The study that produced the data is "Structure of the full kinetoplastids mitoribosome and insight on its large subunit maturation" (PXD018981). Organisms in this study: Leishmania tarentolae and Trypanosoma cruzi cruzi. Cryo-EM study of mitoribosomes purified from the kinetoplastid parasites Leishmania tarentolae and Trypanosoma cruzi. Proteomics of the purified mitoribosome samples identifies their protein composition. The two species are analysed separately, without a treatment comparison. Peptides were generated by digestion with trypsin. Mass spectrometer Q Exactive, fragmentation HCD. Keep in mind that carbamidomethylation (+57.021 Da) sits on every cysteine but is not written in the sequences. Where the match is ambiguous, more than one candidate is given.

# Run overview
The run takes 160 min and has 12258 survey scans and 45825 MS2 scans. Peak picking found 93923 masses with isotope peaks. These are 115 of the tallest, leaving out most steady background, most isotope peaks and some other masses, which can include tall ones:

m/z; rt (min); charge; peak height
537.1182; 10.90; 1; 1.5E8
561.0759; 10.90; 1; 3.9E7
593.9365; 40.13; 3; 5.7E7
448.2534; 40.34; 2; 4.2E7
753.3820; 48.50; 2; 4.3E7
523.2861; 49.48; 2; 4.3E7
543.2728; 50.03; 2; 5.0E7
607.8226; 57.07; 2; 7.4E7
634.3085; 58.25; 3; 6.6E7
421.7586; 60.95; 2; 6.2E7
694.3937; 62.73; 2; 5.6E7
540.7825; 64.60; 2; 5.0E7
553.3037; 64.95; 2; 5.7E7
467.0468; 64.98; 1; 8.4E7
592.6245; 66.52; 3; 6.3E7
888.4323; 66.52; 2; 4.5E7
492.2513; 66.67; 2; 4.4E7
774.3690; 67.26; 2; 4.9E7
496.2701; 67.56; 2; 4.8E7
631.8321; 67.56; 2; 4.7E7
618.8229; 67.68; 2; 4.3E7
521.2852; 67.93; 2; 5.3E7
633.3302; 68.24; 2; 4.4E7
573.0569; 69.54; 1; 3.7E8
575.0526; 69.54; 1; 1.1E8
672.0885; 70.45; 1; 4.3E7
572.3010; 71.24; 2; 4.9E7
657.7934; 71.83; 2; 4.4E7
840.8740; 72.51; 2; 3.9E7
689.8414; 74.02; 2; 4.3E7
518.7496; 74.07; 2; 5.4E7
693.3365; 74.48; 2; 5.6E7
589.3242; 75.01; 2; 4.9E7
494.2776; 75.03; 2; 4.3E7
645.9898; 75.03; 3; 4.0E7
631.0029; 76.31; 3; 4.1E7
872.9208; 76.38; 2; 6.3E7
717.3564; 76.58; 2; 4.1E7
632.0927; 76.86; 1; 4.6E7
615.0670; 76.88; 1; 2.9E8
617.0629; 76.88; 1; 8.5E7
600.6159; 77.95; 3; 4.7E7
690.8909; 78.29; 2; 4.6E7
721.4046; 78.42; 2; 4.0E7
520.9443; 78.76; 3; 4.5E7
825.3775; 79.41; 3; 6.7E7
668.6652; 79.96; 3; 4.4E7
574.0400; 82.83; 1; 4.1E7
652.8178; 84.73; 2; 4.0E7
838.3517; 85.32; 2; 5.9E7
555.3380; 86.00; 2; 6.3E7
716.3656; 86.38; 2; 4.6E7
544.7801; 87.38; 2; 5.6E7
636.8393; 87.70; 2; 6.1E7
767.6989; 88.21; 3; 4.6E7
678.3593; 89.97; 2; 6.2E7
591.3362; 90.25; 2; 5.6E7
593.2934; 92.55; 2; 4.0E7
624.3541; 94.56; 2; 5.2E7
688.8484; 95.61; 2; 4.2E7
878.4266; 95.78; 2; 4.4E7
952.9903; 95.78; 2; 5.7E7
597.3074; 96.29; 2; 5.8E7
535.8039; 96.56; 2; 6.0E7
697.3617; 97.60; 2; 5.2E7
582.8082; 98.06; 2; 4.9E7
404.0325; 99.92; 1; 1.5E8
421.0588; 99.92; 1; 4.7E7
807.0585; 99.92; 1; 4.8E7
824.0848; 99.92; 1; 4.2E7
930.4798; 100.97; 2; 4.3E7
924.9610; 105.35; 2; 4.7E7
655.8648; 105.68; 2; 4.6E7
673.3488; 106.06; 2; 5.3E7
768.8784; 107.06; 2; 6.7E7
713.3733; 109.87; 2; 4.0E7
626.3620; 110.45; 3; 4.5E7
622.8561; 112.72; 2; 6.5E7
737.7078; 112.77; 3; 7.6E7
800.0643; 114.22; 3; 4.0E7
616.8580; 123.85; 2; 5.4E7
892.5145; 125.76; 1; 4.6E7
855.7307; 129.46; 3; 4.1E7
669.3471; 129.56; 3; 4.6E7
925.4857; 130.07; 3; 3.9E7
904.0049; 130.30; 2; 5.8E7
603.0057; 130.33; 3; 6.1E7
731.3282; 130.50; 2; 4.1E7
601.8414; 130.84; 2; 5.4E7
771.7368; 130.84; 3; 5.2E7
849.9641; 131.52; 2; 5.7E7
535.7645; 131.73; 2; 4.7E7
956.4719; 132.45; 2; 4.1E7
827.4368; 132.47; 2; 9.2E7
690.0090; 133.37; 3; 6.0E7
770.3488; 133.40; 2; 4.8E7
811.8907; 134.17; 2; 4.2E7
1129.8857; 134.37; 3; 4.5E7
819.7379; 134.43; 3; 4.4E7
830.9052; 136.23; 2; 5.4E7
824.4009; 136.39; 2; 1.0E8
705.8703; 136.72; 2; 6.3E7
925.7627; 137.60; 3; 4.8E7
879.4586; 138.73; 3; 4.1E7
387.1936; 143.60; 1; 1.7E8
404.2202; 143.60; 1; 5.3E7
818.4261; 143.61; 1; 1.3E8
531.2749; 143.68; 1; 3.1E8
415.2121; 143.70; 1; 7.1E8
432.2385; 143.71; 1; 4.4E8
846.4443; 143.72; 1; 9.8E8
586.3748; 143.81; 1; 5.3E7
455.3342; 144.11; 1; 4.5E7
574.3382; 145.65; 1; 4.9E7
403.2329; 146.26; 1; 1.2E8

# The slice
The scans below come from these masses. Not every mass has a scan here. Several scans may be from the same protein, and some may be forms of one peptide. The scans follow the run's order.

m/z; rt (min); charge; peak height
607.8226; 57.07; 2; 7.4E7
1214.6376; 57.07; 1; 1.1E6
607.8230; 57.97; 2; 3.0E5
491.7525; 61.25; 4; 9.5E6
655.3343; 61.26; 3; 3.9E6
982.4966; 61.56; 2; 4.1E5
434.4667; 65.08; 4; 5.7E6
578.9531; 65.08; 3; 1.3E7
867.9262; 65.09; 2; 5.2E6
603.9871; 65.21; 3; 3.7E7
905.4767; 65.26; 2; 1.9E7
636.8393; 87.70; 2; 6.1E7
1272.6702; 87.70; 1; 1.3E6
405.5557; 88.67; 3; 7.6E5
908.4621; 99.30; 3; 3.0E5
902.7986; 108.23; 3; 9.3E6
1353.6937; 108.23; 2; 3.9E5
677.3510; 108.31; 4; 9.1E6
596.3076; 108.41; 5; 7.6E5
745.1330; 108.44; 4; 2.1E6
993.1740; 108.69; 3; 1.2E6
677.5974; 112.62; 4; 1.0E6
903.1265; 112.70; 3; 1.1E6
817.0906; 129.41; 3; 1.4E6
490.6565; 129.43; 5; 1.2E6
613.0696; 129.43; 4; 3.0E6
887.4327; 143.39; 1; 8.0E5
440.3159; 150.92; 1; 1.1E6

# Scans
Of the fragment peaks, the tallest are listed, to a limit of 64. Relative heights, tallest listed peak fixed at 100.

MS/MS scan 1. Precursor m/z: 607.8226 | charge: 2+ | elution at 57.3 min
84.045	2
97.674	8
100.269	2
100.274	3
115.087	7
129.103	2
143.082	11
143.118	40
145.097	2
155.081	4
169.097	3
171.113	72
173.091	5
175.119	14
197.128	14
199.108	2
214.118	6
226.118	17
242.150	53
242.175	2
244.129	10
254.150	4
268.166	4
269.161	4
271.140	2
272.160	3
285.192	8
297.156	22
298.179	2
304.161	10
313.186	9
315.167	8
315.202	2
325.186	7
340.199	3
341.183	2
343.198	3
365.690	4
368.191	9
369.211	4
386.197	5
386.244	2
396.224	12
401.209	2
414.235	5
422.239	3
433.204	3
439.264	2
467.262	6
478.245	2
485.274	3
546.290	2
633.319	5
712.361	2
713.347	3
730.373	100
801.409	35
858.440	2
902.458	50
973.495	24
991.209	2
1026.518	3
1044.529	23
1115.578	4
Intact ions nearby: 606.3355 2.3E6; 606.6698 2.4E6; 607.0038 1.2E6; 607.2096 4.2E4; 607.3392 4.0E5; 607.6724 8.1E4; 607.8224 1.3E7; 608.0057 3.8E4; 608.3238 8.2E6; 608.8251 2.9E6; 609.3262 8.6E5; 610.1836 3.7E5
Annotation: Imm-E-H2O = 84.045, int. AA-CO = 115.087, int. AA = 143.082, a2 = 143.118, int. AT-CO = 145.097, int. AT-H2O = 155.081, int. AP = 169.097, b2 = 171.113, int. AT = 173.091, y1 = 175.119, int. AAA = 214.118, int. AAT-H2O = 226.118, b3 = 242.150, int. AAT = 244.129, a4 = 285.192, int. PSL = 298.179, y2 = 304.161, b4 = 313.186, int. AAAT = 315.167, int. ATAP = 341.183, y6^2 = 365.690, int. APSL = 369.211, b5-H2O = 396.224, y7^2 = 401.209, b5 = 414.235, y3 = 433.204, b6-H2O = 467.262, y9-H2O^2 = 478.245, b6 = 485.274, y4 = 546.290, y5 = 633.319, y6-H2O = 712.361, y6-NH3 = 713.347, y6 = 730.373, y7 = 801.409, y8 = 902.458, y9 = 973.495, y10-H2O = 1026.518, y10 = 1044.529, y11 = 1115.578
Sequence: VAAATAPSLEER (99%)

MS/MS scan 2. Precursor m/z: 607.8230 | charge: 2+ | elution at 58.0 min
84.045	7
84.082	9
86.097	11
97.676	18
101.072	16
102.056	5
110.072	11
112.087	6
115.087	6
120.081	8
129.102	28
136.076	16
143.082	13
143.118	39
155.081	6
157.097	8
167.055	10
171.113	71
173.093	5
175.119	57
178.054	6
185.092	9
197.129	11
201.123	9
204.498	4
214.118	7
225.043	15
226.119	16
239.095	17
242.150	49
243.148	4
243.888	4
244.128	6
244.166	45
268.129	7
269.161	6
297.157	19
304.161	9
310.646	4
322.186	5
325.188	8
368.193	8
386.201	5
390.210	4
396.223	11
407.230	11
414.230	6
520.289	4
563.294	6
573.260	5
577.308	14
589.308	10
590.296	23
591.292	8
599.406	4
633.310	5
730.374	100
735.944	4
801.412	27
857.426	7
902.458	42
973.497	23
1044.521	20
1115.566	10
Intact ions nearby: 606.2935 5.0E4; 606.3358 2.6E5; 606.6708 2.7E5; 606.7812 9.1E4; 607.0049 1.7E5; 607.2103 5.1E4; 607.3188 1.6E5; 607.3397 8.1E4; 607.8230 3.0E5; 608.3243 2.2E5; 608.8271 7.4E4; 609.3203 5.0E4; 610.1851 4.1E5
Same precursor as scan 1. Shared peaks include that scan's y2, y5, y6, y7, y8, y9, y10 and y11.
Annotation: Imm-E-H2O = 84.045, Imm-L/I = 86.097, Imm-E = 102.056, Imm-R-NH3 = 112.087, int. AA-CO = 115.087, int. AA = 143.082, a2 = 143.118, int. AT-H2O = 155.081, int. PS-CO = 157.097, b2 = 171.113, int. AT = 173.093, y1 = 175.119, int. PS = 185.092, int. SL = 201.123, int. AAA = 214.118, int. AAT-H2O = 226.119, b3 = 242.150, int. AAT = 244.128, y2 = 304.161, b5-H2O = 396.223, b5 = 414.230, y5 = 633.310, y6 = 730.374, y7 = 801.412, y8 = 902.458, y9 = 973.497, y10 = 1044.521, y11 = 1115.566
Sequence: VAAATAPSLEER (99%)

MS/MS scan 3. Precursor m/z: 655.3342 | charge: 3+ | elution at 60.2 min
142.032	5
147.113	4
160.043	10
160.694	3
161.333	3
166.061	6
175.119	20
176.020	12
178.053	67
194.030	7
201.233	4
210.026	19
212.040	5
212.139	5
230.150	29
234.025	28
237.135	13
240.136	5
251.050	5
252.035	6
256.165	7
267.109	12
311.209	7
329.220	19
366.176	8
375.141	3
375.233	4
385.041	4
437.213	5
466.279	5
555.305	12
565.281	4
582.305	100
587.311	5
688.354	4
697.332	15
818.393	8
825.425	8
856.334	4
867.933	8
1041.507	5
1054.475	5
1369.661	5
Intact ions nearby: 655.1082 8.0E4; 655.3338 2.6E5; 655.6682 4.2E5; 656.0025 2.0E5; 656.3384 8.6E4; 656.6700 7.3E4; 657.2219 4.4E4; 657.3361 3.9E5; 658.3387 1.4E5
Annotation: y1 = 175.119, b2-H2O = 212.139, b2 = 230.150, int. VH = 237.135, int. HE = 267.109, b3-H2O = 311.209, b3 = 329.220, int. VHE = 366.176, int. HEGL = 437.213, b4 = 466.279, y4-NH3 = 565.281, y4 = 582.305, y5 = 697.332, y14^2 = 818.393, y6 = 825.425, y15^2 = 867.933, y8 = 1041.507, y12 = 1369.661
Sequence: TKVHEGLGTSEKDPYFR (99%)

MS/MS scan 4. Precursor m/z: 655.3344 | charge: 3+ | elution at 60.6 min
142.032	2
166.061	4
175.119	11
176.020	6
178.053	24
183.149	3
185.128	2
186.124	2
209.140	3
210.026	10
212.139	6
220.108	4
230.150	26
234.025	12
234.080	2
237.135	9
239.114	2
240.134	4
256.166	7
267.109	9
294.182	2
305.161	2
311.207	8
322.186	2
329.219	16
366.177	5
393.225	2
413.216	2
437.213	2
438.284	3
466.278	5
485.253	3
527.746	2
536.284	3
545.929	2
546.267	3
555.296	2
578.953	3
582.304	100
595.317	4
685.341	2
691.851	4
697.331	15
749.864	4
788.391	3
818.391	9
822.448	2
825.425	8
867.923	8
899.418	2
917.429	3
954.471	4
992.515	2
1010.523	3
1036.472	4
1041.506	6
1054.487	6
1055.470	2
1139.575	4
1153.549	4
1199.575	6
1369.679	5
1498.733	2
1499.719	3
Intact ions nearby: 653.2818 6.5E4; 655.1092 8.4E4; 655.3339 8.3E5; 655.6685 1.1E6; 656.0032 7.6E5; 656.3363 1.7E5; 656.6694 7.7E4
Same precursor as scan 3 and at about the same time. The peaks in common include scan 3's y1, y4, y5, y6, y8, y12, y14^2 and y15^2.
Annotation: y1 = 175.119, int. VH-CO = 209.140, b2-H2O = 212.139, b2 = 230.150, int. VH = 237.135, int. HE-CO = 239.114, int. HE = 267.109, y2-NH3 = 305.161, b3-H2O = 311.207, y2 = 322.186, b3 = 329.219, int. VHE = 366.177, y6^2 = 413.216, int. HEGL = 437.213, a4 = 438.284, b4 = 466.278, y3 = 485.253, y14^3 = 545.929, y14^3 M+1 = 546.267, y15^3 = 578.953, y4 = 582.304, b5 = 595.317, y12^2 = 685.341, b13^2 = 691.851, y5 = 697.331, y13^2 = 749.864, y14^2 = 818.391, b8 = 822.448, y6 = 825.425, y15^2 = 867.923, y7 = 954.471, b10-H2O = 992.515, b10 = 1010.523, y8 = 1041.506, b11 = 1139.575, y10 = 1199.575, y12 = 1369.679, y13 = 1498.733
Sequence: TKVHEGLGTSEKDPYFR (99%)

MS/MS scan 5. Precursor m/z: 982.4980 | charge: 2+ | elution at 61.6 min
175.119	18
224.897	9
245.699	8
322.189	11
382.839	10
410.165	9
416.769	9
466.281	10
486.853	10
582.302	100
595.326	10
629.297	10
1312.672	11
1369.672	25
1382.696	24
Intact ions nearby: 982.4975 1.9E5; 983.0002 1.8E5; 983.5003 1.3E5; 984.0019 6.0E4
Same neutral mass as scan 4, at another charge. Shared peaks include that scan's b4, b5, y1, y2, y4 and y12.
Annotation: y1 = 175.119, y2 = 322.189, b4 = 466.281, y4 = 582.302, b5 = 595.326, y11 = 1312.672, y12 = 1369.672, b13 = 1382.696
Sequence: TKVHEGLGTSEKDPYFR (90%)

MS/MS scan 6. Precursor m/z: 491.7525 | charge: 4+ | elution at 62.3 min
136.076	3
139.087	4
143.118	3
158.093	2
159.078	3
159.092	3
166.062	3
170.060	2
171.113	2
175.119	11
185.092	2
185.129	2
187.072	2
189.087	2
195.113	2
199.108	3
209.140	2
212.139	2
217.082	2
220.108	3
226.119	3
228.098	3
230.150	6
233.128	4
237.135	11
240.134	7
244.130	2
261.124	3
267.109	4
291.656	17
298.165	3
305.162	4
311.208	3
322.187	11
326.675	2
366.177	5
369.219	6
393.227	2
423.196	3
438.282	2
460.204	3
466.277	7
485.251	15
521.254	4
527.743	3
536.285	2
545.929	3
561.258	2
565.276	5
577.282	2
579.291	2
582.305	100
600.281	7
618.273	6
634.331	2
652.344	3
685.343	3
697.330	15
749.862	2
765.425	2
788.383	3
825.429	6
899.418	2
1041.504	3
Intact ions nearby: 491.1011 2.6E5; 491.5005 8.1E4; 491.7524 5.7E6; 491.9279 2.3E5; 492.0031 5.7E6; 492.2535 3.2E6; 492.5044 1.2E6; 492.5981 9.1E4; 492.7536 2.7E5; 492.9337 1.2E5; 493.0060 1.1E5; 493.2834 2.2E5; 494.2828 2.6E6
Same neutral mass as scan 3, in a different charge state, but 2 min later. Recurring here: scan 3's b2, b4, y1, y4, y5, y6 and y8.
Annotation: Imm-Y = 136.076, int. GL-CO = 143.118, y1-NH3 = 158.093, int. GT = 159.078, int. GL = 171.113, y1 = 175.119, int. EG = 187.072, int. TS = 189.087, int. VH-CO = 209.140, b2-H2O = 212.139, int. SE = 217.082, b2 = 230.150, int. PY-CO = 233.128, int. VH = 237.135, int. KD = 244.130, int. PY = 261.124, int. HE = 267.109, y4^2 = 291.656, b5^2 = 298.165, y2-NH3 = 305.162, b3-H2O = 311.208, y2 = 322.187, b6^2 = 326.675, int. VHE = 366.177, int. VHEG = 423.196, a4 = 438.282, int. SEKD = 460.204, b4 = 466.277, y3 = 485.251, y8^2 = 521.254, y14^3 = 545.929, y4-NH3 = 565.276, y4 = 582.305, b12^2 = 634.331, b6 = 652.344, y12^2 = 685.343, y5 = 697.330, y13^2 = 749.862, b7 = 765.425, y6 = 825.429, y8 = 1041.504
Sequence: TKVHEGLGTSEKDPYFR (99%)

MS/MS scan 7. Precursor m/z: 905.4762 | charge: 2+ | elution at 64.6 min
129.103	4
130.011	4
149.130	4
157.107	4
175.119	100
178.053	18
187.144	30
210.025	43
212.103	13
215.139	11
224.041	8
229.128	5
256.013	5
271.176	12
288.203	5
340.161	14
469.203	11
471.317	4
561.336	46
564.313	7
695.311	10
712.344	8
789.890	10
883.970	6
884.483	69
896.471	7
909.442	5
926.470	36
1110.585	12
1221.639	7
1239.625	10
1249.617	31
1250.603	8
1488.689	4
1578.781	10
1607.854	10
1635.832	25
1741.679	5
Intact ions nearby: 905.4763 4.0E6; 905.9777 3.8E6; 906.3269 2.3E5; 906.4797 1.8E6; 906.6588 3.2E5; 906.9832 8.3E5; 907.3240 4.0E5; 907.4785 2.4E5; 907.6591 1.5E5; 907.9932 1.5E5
Annotation: y1-H2O = 157.107, y1 = 175.119, a2 = 187.144, int. PN = 212.103, b2 = 215.139, y2-NH3 = 271.176, y2 = 288.203, int. PNQ = 340.161, int. PNQE = 469.203, y5 = 561.336, y10^2 = 564.313, b13^2 = 712.344, y14-NH3^2 = 789.890, y8 = 884.483, parent-H2O^2 = 896.471, b8-NH3 = 909.442, b8 = 926.470, y10-NH3 = 1110.585, y11-NH3 = 1239.625, b11 = 1249.617, y14-NH3 = 1578.781, b15 = 1635.832
Sequence: TLPNQESRPPESSVLR (90%)

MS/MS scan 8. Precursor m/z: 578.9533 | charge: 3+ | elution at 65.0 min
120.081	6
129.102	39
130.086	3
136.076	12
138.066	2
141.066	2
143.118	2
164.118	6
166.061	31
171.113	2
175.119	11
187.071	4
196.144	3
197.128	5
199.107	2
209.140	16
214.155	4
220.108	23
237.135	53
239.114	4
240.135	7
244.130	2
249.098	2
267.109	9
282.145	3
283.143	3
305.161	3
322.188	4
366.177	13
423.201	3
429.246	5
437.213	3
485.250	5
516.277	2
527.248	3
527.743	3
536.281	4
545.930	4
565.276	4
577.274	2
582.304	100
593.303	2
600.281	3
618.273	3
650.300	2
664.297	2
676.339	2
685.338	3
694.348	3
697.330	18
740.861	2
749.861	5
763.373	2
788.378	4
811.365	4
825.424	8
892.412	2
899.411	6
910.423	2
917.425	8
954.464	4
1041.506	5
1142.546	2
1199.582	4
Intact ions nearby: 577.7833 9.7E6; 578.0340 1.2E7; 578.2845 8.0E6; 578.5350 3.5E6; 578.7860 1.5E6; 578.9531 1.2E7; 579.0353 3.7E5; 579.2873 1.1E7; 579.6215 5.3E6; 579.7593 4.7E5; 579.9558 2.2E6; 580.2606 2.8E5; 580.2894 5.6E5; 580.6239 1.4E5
Relative to scan 3, the neutral mass is about 229.14 Da lighter. Recurring here: scan 3's y1, y4, y5, y6 and y8. Shifted by that mass: scan 3's b4 to 237.135 (b2 here).
Annotation: Imm-F = 120.081, Imm-Y = 136.076, int. GL-CO = 143.118, int. GL = 171.113, y1 = 175.119, int. EG = 187.071, a2 = 209.140, b2 = 237.135, int. HE-CO = 239.114, int. KD = 244.130, int. HE-H2O = 249.098, int. HE = 267.109, y4-NH3^2 = 283.143, y2-NH3 = 305.161, y2 = 322.188, b3 = 366.177, b4 = 423.201, int. HEGL = 437.213, y3 = 485.250, b5 = 536.281, y14^3 = 545.930, y4-NH3 = 565.276, b11^2 = 577.274, y4 = 582.304, b6 = 593.303, y10^2 = 600.281, b7-H2O = 676.339, y12^2 = 685.338, b7 = 694.348, y5 = 697.330, y13-H2O^2 = 740.861, y13^2 = 749.861, b8-H2O = 763.373, y6 = 825.424, b9-H2O = 892.412, b9 = 910.423, y7 = 954.464, y8 = 1041.506, y9 = 1142.546, y10 = 1199.582
Sequence: VHEGLGTSEKDPYFR (99%)

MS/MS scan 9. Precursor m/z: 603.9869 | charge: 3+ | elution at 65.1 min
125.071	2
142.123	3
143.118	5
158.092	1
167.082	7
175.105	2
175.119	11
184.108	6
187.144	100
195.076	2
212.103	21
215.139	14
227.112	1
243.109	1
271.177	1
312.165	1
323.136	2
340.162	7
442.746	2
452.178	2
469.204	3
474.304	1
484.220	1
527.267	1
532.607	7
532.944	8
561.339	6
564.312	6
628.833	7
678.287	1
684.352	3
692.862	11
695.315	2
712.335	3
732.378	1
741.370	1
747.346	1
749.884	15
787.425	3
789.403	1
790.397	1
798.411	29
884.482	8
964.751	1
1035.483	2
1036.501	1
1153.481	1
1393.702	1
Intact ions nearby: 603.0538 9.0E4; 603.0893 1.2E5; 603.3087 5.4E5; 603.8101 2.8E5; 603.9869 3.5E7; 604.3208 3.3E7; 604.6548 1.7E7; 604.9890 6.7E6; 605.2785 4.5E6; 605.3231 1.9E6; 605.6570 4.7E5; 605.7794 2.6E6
Same neutral mass as scan 7, in a different charge state and at about the same time. Shared peaks include that scan's b2, y1, y5, y8 and y10^2.
Annotation: y1-NH3 = 158.092, y1 = 175.119, int. PN-CO = 184.108, a2 = 187.144, int. PN = 212.103, b2 = 215.139, int. NQ = 243.109, y2-NH3 = 271.177, int. PNQ = 340.162, y8^2 = 442.746, int. PNQE = 469.204, y4 = 474.304, y14^3 = 532.607, y14^3 M+1 = 532.944, y5 = 561.339, y10^2 = 564.312, y11^2 = 628.833, y12-NH3^2 = 684.352, y12^2 = 692.862, int. PNQESR = 712.335, y13-NH3^2 = 741.370, y13^2 = 749.884, y7 = 787.425, y14-H2O^2 = 789.403, y14^2 = 798.411, y8 = 884.482
Sequence: TLPNQESRPPESSVLR (99%)

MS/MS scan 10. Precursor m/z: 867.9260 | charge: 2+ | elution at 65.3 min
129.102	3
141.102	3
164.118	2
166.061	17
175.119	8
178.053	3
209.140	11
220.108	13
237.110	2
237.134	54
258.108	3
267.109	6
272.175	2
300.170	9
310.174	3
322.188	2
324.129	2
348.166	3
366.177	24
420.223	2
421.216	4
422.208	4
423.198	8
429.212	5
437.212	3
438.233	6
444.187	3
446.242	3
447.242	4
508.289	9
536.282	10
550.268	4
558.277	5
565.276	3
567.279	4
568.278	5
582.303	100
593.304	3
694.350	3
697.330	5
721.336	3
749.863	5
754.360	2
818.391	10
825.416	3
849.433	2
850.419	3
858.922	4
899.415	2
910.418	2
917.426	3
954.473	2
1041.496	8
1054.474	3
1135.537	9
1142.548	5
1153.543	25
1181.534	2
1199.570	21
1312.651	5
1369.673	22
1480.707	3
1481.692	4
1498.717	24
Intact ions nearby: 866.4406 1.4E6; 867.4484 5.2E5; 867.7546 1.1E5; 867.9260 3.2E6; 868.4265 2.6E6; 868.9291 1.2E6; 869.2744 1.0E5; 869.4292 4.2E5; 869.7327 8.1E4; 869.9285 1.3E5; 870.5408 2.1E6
Same neutral mass as scan 8, at another charge and at about the same time. Recurring here: scan 8's y2, y4, y5, y7, y8, y9, y10 and y13^2.
Annotation: y1 = 175.119, a2 = 209.140, b2 = 237.134, int. HE = 267.109, y2 = 322.188, int. HEG = 324.129, b3-H2O = 348.166, b3 = 366.177, b4 = 423.198, int. HEGL = 437.212, a5 = 508.289, b5 = 536.282, y4-NH3 = 565.276, b11-H2O^2 = 568.278, y4 = 582.303, b6 = 593.304, b7 = 694.350, y5 = 697.330, y13^2 = 749.863, y14^2 = 818.391, parent-H2O^2 = 858.922, b9 = 910.418, y7 = 954.473, y8 = 1041.496, b11-H2O = 1135.537, y9 = 1142.548, b11 = 1153.543, y10 = 1199.570, y11 = 1312.651, y12 = 1369.673, y13-H2O = 1480.707, y13-NH3 = 1481.692, y13 = 1498.717
Sequence: VHEGLGTSEKDPYFR (99%)

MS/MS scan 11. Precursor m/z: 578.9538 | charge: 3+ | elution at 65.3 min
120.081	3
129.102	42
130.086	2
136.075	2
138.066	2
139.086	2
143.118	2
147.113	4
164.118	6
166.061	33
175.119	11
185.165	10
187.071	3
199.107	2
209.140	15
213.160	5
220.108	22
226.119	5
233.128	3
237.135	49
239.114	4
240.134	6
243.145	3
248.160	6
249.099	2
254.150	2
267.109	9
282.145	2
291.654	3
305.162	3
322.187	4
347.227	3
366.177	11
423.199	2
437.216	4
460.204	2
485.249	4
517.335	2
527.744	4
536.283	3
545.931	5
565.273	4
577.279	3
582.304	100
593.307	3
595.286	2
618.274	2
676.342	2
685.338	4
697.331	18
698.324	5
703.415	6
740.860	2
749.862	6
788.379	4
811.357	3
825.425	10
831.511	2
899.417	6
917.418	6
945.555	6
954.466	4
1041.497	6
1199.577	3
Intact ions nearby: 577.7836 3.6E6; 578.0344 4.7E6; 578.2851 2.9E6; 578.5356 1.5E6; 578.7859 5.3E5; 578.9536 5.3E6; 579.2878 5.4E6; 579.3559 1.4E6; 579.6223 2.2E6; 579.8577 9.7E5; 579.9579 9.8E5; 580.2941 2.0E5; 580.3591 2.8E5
The same precursor as scan 8 and at about the same time. Shared peaks include that scan's y5, y6, y7, y8, y10, y12^2, y13^2 and y14^3.
Annotation: Imm-F = 120.081, Imm-Y = 136.075, y1 = 175.119, int. EG = 187.071, a2 = 209.140, b2 = 237.135, int. HE-CO = 239.114, int. HE-H2O = 249.099, int. HE = 267.109, y4^2 = 291.654, y2-NH3 = 305.162, y2 = 322.187, b3 = 366.177, b4 = 423.199, int. HEGL = 437.216, int. SEKD = 460.204, y3 = 485.249, b5 = 536.283, y14^3 = 545.931, y4-NH3 = 565.273, b11^2 = 577.279, y4 = 582.304, b6 = 593.307, b7-H2O = 676.342, y12^2 = 685.338, y5 = 697.331, b13-H2O^2 = 698.324, y13-H2O^2 = 740.860, y13^2 = 749.862, y6 = 825.425, y7 = 954.466, y8 = 1041.497, y10 = 1199.577
Sequence: VHEGLGTSEKDPYFR (99%)

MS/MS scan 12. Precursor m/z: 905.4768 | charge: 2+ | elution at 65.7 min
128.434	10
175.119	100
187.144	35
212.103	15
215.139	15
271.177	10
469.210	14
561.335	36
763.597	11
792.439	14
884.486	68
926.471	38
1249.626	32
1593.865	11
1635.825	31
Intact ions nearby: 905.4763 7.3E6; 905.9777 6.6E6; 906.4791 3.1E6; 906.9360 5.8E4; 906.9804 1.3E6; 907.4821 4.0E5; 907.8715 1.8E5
The same neutral mass as scan 9, in a different charge state. Shared peaks include scan 9's b2, y1, y5 and y8.
Annotation: y1 = 175.119, a2 = 187.144, int. PN = 212.103, b2 = 215.139, y2-NH3 = 271.177, y5 = 561.335, y8 = 884.486, b8 = 926.471, b11 = 1249.626, b15 = 1635.825
Sequence: TLPNQESRPPESSVLR (90%)

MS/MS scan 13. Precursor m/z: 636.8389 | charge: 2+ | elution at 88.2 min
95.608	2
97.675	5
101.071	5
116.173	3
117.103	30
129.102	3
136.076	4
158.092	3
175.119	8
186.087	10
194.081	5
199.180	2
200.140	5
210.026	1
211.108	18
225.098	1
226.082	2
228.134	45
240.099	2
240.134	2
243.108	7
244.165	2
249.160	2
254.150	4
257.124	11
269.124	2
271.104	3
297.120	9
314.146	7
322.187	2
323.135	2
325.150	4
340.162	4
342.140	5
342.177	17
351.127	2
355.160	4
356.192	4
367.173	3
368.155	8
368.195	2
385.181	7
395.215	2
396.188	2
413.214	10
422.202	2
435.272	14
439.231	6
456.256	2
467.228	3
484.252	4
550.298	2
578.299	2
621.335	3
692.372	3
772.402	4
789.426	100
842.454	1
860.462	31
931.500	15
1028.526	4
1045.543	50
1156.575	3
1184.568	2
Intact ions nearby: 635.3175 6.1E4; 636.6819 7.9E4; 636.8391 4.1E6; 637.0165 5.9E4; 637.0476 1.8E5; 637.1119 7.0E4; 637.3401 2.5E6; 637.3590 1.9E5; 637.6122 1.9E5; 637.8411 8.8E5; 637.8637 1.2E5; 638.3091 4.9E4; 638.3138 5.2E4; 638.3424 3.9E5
Annotation: Imm-Q = 101.071, y1-NH3 = 158.092, y1 = 175.119, int. NA = 186.087, a2 = 200.140, b2-NH3 = 211.108, b2 = 228.134, int. AAP = 240.134, int. QN = 243.108, int. NAA = 257.124, int. QNA = 314.146, y2 = 322.187, b3-NH3 = 325.150, b3 = 342.177, int. PAAD = 355.160, int. QNAA = 385.181, y7^2 = 395.215, b4-NH3 = 396.188, b4 = 413.214, y3 = 435.272, a5 = 456.256, b5-NH3 = 467.228, b5 = 484.252, y4 = 550.298, y11-H2O^2 = 578.299, y5 = 621.335, y6 = 692.372, y7-NH3 = 772.402, y7 = 789.426, y8-H2O = 842.454, y8 = 860.462, y9 = 931.500, y10 = 1045.543, y11-NH3 = 1156.575
Sequence: VQNAAPAADLFR (99%)

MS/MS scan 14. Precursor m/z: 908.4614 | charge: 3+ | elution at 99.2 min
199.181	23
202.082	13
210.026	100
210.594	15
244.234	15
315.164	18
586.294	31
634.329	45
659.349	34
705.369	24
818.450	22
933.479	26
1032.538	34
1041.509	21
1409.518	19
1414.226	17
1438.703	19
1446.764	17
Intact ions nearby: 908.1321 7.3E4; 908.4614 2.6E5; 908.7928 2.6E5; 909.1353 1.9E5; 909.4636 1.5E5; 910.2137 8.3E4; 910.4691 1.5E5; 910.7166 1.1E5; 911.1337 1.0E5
Annotation: a2 = 199.181, y5 = 634.329, y6 = 705.369, y7 = 818.450, y8 = 933.479, y9 = 1032.538, y13 = 1438.703
Sequence: ILGSHGAGLVNHQSM[Oxidation]ATVDIAPNFTR with an M+1 precursor (50%); or ILGSHGAGLVN[Deamidated]HQSM[Oxidation]ATVDIAPNFTR (5%)

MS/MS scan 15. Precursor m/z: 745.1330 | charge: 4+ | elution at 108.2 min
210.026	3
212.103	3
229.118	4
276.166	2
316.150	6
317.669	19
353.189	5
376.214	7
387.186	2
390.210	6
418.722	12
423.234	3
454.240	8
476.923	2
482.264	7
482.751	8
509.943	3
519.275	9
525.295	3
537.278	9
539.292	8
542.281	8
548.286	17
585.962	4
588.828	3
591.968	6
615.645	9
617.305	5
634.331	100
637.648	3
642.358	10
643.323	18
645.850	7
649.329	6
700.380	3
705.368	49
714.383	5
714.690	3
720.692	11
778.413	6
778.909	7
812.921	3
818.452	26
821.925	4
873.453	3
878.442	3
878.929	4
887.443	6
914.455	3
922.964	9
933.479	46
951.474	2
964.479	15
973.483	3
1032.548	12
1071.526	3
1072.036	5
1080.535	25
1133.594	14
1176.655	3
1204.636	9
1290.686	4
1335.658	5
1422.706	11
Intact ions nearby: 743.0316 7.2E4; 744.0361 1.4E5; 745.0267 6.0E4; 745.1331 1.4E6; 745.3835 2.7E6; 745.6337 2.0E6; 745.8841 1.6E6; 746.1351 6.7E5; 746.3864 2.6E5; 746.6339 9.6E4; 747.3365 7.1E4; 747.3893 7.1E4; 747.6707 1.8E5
Annotation: int. PN = 212.103, int. DI = 229.118, y2 = 276.166, int. TVD = 316.150, y5^2 = 317.669, y6^2 = 353.189, int. ATVD = 387.186, b7^2 = 390.210, b8^2 = 418.722, y3 = 423.234, b9^2 = 454.240, b10^2 = 482.751, b15^3 = 519.275, y4 = 537.278, b11^2 = 539.292, b16^3 = 548.286, b12^2 = 588.828, b17^3 = 591.968, b18^3 = 615.645, y5-NH3 = 617.305, y5 = 634.331, b6 = 642.358, b13^2 = 645.850, b19^3 = 649.329, y6 = 705.368, b14^2 = 714.383, y20^3 = 714.690, b21^3 = 720.692, b15^2 = 778.413, b15^2 M+1 = 778.909, b16-H2O^2 = 812.921, y7 = 818.452, b16^2 = 821.925, b17-H2O^2 = 878.442, b17-NH3^2 = 878.929, b17^2 = 887.443, b18-NH3^2 = 914.455, b18^2 = 922.964, y8 = 933.479, b19^2 = 973.483, y9 = 1032.548, b21^2 = 1080.535, y10 = 1133.594, b12 = 1176.655, y11 = 1204.636, b13 = 1290.686, y12 = 1335.658, y13 = 1422.706
Sequence: DRILGSHGAGLVNHQSMATVDIAPNFTR (99%)

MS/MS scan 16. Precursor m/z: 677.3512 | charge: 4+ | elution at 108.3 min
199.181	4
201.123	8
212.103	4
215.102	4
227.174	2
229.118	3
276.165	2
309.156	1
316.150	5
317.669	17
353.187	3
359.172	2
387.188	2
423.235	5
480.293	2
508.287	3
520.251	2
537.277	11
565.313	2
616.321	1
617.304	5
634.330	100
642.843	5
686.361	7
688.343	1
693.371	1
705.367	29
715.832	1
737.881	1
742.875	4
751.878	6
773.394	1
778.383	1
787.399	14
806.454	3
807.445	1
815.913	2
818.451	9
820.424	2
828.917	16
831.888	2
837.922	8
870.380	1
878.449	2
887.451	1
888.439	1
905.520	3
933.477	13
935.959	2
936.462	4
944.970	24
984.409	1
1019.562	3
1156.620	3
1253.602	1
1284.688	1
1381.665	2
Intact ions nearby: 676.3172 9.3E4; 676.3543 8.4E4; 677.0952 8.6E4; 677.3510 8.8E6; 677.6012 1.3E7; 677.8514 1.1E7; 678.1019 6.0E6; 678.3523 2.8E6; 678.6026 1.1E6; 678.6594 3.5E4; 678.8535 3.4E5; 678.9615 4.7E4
Against scan 15, this peptide measures about 271.13 Da lighter. Recurring here: that scan's y3, y4, y5, y5^2, y6, y6^2, y7 and y8. Moved by the same mass, divided by the ion's charge: scan 15's b12 to 905.520 (b10 here), b13 to 1019.562 (b11 here), b15^2 to 642.843 (b13^2 here), b16^2 to 686.361 (b14^2 here), b17^2 to 751.878 (b15^2 here).
Annotation: a2 = 199.181, int. TV = 201.123, int. PN = 212.103, int. VD = 215.102, b2 = 227.174, int. DI = 229.118, y2 = 276.165, y5-NH3^2 = 309.156, int. TVD = 316.150, y5^2 = 317.669, y6^2 = 353.187, int. PNF = 359.172, int. ATVD = 387.188, y3 = 423.235, a5 = 480.293, b5 = 508.287, y4-NH3 = 520.251, y4 = 537.277, b6 = 565.313, y5-H2O = 616.321, y5-NH3 = 617.304, y5 = 634.330, b13^2 = 642.843, b14^2 = 686.361, y6-NH3 = 688.343, b8 = 693.371, y6 = 705.367, b15-H2O^2 = 742.875, b15^2 = 751.878, b16^2 = 787.399, b9 = 806.454, y7 = 818.451, b17-H2O^2 = 828.917, b17^2 = 837.922, b18-H2O^2 = 878.449, b18^2 = 887.451, b10 = 905.520, y8 = 933.477, b19-H2O^2 = 935.959, b19-NH3^2 = 936.462, b19^2 = 944.970, b11 = 1019.562, b12 = 1156.620, b13 = 1284.688
Sequence: ILGSHGAGLVNHQSMATVDIAPNFTR (99%)

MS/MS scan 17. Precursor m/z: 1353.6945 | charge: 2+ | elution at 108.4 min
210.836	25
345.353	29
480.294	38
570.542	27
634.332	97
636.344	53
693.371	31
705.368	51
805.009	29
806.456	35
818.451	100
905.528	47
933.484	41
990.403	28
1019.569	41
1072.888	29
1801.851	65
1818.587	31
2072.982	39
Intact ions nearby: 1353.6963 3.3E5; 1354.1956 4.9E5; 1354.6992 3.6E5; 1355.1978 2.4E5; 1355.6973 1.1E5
Same neutral mass as scan 16, at another charge and at about the same time. The peaks in common include scan 16's b8, b9, b10, b11, y5, y6, y7 and y8.
Annotation: y5 = 634.332, b7 = 636.344, b8 = 693.371, y6 = 705.368, b9 = 806.456, y7 = 818.451, b10 = 905.528, y8 = 933.484, b11 = 1019.569, y16 = 1801.851
Sequence: ILGSHGAGLVNHQSMATVDIAPNFTR (90%)

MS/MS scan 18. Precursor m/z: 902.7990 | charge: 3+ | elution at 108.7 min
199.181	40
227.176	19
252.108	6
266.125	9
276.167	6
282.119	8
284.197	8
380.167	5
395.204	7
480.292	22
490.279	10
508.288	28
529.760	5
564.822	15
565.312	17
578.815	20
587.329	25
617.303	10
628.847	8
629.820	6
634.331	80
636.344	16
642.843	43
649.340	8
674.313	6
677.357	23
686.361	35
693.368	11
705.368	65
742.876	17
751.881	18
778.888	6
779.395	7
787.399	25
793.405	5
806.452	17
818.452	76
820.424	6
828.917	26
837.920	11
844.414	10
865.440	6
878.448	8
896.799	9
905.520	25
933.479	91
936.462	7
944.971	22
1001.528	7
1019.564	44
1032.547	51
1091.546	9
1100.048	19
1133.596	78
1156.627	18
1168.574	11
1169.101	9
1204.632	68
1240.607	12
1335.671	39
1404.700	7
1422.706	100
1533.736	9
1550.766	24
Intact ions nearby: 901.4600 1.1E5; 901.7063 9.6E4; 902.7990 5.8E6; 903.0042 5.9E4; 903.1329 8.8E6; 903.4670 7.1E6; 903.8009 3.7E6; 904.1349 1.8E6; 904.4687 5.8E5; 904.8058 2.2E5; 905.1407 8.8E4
The same neutral mass as scan 16, in a different charge state and at about the same time. Shared peaks include scan 16's b16^2, b17^2, b19^2, y2, y5, y6, y7 and y8.
Annotation: a2 = 199.181, b2 = 227.176, int. NH = 252.108, int. HQ = 266.125, y2 = 276.167, int. GSH = 282.119, b3 = 284.197, int. NHQ = 380.167, int. LGSH = 395.204, a5 = 480.292, b5-H2O = 490.279, b5 = 508.288, b6 = 565.312, b12^2 = 578.815, y5-NH3 = 617.303, y5 = 634.331, b7 = 636.344, b13^2 = 642.843, b14-H2O^2 = 677.357, b14^2 = 686.361, b8 = 693.368, y6 = 705.368, b15-H2O^2 = 742.876, b15^2 = 751.881, b16-NH3^2 = 778.888, b16-NH3^2 M+1 = 779.395, b16^2 = 787.399, b9 = 806.452, y7 = 818.452, b17-H2O^2 = 828.917, b17^2 = 837.920, y15^2 = 844.414, b18-H2O^2 = 878.448, parent-H2O^3 = 896.799, b10 = 905.520, y8 = 933.479, b19-NH3^2 = 936.462, b19^2 = 944.971, b11 = 1019.564, y9 = 1032.547, y21-NH3^2 = 1091.546, y21^2 = 1100.048, y10 = 1133.596, b12 = 1156.627, y22^2 = 1168.574, y11 = 1204.632, y24^2 = 1240.607, y12 = 1335.671, y13-H2O = 1404.700, y13 = 1422.706, y14-NH3 = 1533.736, y14 = 1550.766
Sequence: ILGSHGAGLVNHQSMATVDIAPNFTR (99%)

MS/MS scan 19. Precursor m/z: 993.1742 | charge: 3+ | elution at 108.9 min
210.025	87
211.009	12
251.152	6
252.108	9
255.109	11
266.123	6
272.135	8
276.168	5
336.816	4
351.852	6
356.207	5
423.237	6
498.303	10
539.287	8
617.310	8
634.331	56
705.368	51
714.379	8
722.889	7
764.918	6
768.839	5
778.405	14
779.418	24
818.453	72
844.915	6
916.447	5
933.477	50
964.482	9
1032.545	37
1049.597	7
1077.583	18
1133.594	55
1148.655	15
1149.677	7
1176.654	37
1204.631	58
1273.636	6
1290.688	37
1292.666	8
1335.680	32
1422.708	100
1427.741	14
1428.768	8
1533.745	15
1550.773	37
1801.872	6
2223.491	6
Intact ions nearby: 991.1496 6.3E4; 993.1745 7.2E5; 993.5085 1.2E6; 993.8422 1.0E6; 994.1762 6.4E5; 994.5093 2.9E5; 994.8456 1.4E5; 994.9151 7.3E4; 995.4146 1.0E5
Same neutral mass as scan 15, at another charge. The peaks in common include that scan's y6, y7, y8, y9, y10, y11, y12 and y13.
Annotation: int. NH = 252.108, b2-NH3 = 255.109, int. HQ = 266.123, b2 = 272.135, y2 = 276.168, y3 = 423.237, b4 = 498.303, b11^2 = 539.287, y5-NH3 = 617.310, y5 = 634.331, y6 = 705.368, b14^2 = 714.379, b15^2 = 778.405, b7 = 779.418, y7 = 818.453, y8-NH3 = 916.447, y8 = 933.477, b10 = 964.482, y9 = 1032.545, b11 = 1077.583, y10 = 1133.594, a12 = 1148.655, b12 = 1176.654, y11 = 1204.631, b13 = 1290.688, y12 = 1335.680, y13 = 1422.708, b14 = 1427.741, y14-NH3 = 1533.745, y14 = 1550.773, y16 = 1801.872
Sequence: DRILGSHGAGLVNHQSMATVDIAPNFTR (99%)

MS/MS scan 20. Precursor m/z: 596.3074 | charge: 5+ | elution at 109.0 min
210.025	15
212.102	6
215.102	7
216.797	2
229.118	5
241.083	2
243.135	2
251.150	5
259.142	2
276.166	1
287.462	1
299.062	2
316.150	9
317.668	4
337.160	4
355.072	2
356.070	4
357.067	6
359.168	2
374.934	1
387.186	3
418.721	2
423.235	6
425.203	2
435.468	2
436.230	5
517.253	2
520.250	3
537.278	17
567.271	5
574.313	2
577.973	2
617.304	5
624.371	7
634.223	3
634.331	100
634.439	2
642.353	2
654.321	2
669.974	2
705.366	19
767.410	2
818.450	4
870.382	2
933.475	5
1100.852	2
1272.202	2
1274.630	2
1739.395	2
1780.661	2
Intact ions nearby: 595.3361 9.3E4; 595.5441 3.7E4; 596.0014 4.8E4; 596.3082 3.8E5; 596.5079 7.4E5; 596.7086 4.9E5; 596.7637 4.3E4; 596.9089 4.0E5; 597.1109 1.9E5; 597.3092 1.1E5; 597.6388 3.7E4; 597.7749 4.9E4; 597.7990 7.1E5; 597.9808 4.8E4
The same neutral mass as scan 19, in a different charge state and at about the same time. Recurring here: that scan's y2, y3, y5, y6, y7 and y8.
Annotation: int. PN = 212.102, int. VD = 215.102, int. DI = 229.118, y2-NH3 = 259.142, y2 = 276.166, int. TVD = 316.150, y5^2 = 317.668, int. PNF = 359.168, int. ATVD = 387.186, b8^2 = 418.721, y3 = 423.235, y4-NH3 = 520.250, y4 = 537.278, y5-NH3 = 617.304, y5 = 634.331, b6 = 642.353, y6 = 705.366, y7 = 818.450, y8 = 933.475
Sequence: DRILGSHGAGLVNHQSMATVDIAPNFTR (90%)

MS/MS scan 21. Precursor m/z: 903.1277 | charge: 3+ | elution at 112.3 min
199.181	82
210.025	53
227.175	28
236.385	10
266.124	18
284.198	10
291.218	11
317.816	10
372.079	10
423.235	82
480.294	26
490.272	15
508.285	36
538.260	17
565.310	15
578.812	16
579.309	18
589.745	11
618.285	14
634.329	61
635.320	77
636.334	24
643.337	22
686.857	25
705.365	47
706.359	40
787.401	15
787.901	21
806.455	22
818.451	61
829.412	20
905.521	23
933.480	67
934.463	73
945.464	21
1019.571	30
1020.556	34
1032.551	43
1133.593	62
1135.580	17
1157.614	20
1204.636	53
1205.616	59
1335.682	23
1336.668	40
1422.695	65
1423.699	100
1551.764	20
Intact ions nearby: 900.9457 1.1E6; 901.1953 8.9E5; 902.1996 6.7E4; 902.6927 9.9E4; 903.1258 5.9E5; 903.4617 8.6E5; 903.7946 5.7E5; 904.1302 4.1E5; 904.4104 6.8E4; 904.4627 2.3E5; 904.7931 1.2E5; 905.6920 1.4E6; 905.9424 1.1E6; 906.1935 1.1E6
Relative to scan 16, this peptide measures about 0.99 Da heavier. The peaks in common include that scan's b6, b9, b10, y3, y5, y6, y7 and y8. Shifted by that mass, divided by the ion's charge: that scan's b11 to 1020.556, b12 to 1157.614, b13^2 to 643.337, b14^2 to 686.857, b16^2 to 787.901.
Annotation: a2 = 199.181, b2 = 227.175, int. HQ = 266.124, b3 = 284.198, y3 = 423.235, a5 = 480.294, b5-H2O = 490.272, b5 = 508.285, b6 = 565.310, b12^2 = 579.309, y5 = 634.329, b7 = 636.334, b13^2 = 643.337, b14^2 = 686.857, y6 = 705.365, b16^2 = 787.901, b9 = 806.455, y7 = 818.451, b17-H2O^2 = 829.412, b10 = 905.521, y8 = 933.480, b19^2 = 945.464, b11 = 1020.556, y9 = 1032.551, y10 = 1133.593, b12 = 1157.614, y11 = 1204.636, y12 = 1335.682, y13 = 1422.695, y13 M+1 = 1423.699
Sequence: ILGSHGAGLVN[Deamidated]HQSMATVDIAPNFTR (95%)

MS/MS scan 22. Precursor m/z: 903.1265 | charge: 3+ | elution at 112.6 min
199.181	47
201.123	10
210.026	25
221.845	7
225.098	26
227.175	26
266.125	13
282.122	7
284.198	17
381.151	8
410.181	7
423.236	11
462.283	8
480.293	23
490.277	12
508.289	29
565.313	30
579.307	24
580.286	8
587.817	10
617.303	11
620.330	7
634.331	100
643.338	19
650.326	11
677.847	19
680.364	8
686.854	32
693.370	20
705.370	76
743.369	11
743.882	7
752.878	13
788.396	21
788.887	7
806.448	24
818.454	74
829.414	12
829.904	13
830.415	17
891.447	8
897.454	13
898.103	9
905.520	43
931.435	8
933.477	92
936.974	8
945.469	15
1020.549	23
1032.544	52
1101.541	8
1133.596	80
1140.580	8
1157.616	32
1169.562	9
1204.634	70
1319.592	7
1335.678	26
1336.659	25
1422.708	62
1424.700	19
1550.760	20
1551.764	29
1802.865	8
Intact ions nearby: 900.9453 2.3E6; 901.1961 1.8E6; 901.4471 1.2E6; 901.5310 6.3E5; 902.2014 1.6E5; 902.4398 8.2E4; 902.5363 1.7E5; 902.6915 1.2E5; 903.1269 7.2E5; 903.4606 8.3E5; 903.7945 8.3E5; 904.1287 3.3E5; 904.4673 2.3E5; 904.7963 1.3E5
Same precursor as scan 21 and at about the same time. Shared peaks include scan 21's y6, y7, y8, y9, y10, y11, y12 and y13.
Annotation: a2 = 199.181, int. TV = 201.123, int. SH = 225.098, b2 = 227.175, int. HQ = 266.125, int. GSH = 282.122, b3 = 284.198, int. N[Deamidated]HQ = 381.151, y3 = 423.236, a5 = 480.293, b5-H2O = 490.277, b5 = 508.289, b6 = 565.313, b12^2 = 579.307, y5-NH3 = 617.303, y5 = 634.331, b13^2 = 643.338, b14-H2O^2 = 677.847, b14^2 = 686.854, b8 = 693.370, y6 = 705.370, b15-H2O^2 = 743.369, b9 = 806.448, y7 = 818.454, b17-H2O^2 = 829.414, b17-NH3^2 = 829.904, parent-NH3^3 = 897.454, b10 = 905.520, y8 = 933.477, b19^2 = 945.469, b11 = 1020.549, y9 = 1032.544, y10 = 1133.596, b12-NH3 = 1140.580, b12 = 1157.616, y11 = 1204.634, y12 = 1335.678, y13 = 1422.708, y14 = 1550.760, y14 M+1 = 1551.764, y16 = 1802.865
Sequence: ILGSHGAGLVN[Deamidated]HQSMATVDIAPNFTR (98%)

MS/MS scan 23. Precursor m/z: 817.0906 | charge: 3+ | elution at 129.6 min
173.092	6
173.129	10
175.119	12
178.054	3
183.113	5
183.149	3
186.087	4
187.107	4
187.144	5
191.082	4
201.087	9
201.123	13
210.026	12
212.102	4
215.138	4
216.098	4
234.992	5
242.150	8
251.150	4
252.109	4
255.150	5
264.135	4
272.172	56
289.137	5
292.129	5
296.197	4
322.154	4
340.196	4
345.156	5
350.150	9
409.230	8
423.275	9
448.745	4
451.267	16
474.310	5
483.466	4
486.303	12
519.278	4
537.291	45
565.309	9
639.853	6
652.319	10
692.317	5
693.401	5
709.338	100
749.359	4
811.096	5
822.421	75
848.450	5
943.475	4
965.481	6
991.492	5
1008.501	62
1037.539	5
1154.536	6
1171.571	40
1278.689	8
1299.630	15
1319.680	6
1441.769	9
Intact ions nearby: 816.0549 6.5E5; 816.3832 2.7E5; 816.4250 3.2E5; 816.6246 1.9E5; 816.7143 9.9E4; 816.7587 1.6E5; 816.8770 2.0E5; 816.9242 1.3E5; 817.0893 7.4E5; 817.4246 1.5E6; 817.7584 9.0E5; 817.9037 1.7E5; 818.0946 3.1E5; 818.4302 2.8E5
Annotation: a2 = 173.129, y1 = 175.119, b2-H2O = 183.113, int. TL-CO = 187.144, b2 = 201.123, int. TL = 215.138, int. LQ = 242.150, int. LH = 251.150, int. HN = 252.109, y2-NH3 = 255.150, int. QY-CO = 264.135, y2 = 272.172, int. QY = 292.129, b3-H2O = 296.197, int. YW-CO = 322.154, int. WGT = 345.156, int. YW = 350.150, y3 = 409.230, a4 = 423.275, b4 = 451.267, b9^2 = 519.278, y4 = 537.291, b5 = 565.309, b11^2 = 639.853, y5 = 652.319, y6-NH3 = 692.317, b6 = 693.401, y6 = 709.338, parent-H2O^3 = 811.096, y7 = 822.421, y8-NH3 = 991.492, y8 = 1008.501, b9 = 1037.539, y9-NH3 = 1154.536, y9 = 1171.571, b11 = 1278.689, y10 = 1299.630, b12 = 1441.769
Sequence: ISLHNKWGTLQYWLGDQHPR (99%)

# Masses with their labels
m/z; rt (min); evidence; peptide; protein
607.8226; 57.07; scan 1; VAAATAPSLEER; Uncharacterized protein (A0A640KK59)
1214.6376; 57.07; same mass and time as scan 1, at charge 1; VAAATAPSLEER; Uncharacterized protein (A0A640KK59)
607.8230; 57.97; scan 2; VAAATAPSLEER; Uncharacterized protein (A0A640KK59)
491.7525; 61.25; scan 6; TKVHEGLGTSEKDPYFR; Uncharacterized protein (A0A640KK59)
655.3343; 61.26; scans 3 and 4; TKVHEGLGTSEKDPYFR; Uncharacterized protein (A0A640KK59)
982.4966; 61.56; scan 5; TKVHEGLGTSEKDPYFR; Uncharacterized protein (A0A640KK59)
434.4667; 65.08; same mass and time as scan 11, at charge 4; VHEGLGTSEKDPYFR; Uncharacterized protein (A0A640KK59)
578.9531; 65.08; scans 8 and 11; VHEGLGTSEKDPYFR; Uncharacterized protein (A0A640KK59)
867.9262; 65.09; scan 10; VHEGLGTSEKDPYFR; Uncharacterized protein (A0A640KK59)
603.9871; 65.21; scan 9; TLPNQESRPPESSVLR; Uncharacterized protein (A0A640KK59)
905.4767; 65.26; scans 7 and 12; TLPNQESRPPESSVLR; Uncharacterized protein (A0A640KK59)
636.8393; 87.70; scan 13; VQNAAPAADLFR; Uncharacterized protein (A0A640KK59)
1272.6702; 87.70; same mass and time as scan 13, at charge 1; VQNAAPAADLFR; Uncharacterized protein (A0A640KK59)
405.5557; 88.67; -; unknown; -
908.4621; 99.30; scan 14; ILGSHGAGLVNHQSM[Oxidation]ATVDIAPNFTR with an M+1 precursor (only a guess); Uncharacterized protein (A0A640KK59), if the peptide is right
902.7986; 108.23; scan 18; ILGSHGAGLVNHQSMATVDIAPNFTR; Uncharacterized protein (A0A640KK59)
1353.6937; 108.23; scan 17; ILGSHGAGLVNHQSMATVDIAPNFTR; Uncharacterized protein (A0A640KK59)
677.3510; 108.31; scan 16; ILGSHGAGLVNHQSMATVDIAPNFTR; Uncharacterized protein (A0A640KK59)
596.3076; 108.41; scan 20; DRILGSHGAGLVNHQSMATVDIAPNFTR; Uncharacterized protein (A0A640KK59)
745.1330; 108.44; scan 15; DRILGSHGAGLVNHQSMATVDIAPNFTR; Uncharacterized protein (A0A640KK59)
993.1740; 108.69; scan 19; DRILGSHGAGLVNHQSMATVDIAPNFTR; Uncharacterized protein (A0A640KK59)
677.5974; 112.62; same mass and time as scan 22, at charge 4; ILGSHGAGLVN[Deamidated]HQSMATVDIAPNFTR; Uncharacterized protein (A0A640KK59)
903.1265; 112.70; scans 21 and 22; ILGSHGAGLVN[Deamidated]HQSMATVDIAPNFTR; Uncharacterized protein (A0A640KK59)
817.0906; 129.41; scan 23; ISLHNKWGTLQYWLGDQHPR; Uncharacterized protein (A0A640KK59)
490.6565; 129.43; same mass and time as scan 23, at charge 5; ISLHNKWGTLQYWLGDQHPR; Uncharacterized protein (A0A640KK59)
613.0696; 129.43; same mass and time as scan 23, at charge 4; ISLHNKWGTLQYWLGDQHPR; Uncharacterized protein (A0A640KK59)
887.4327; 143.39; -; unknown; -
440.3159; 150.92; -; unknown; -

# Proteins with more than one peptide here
- Scans 1, 2, 3, 4, 5, 6, 7, 8, 9, 10, 11, 12, 13, 15, 16, 17, 18, 19, 20, 21, 22 and 23: 8 peptides of Uncharacterized protein (LtaPh_2706400, A0A640KK59). These scans cover residues 39-143 of its 891 residues. Scan 14 may belong here too.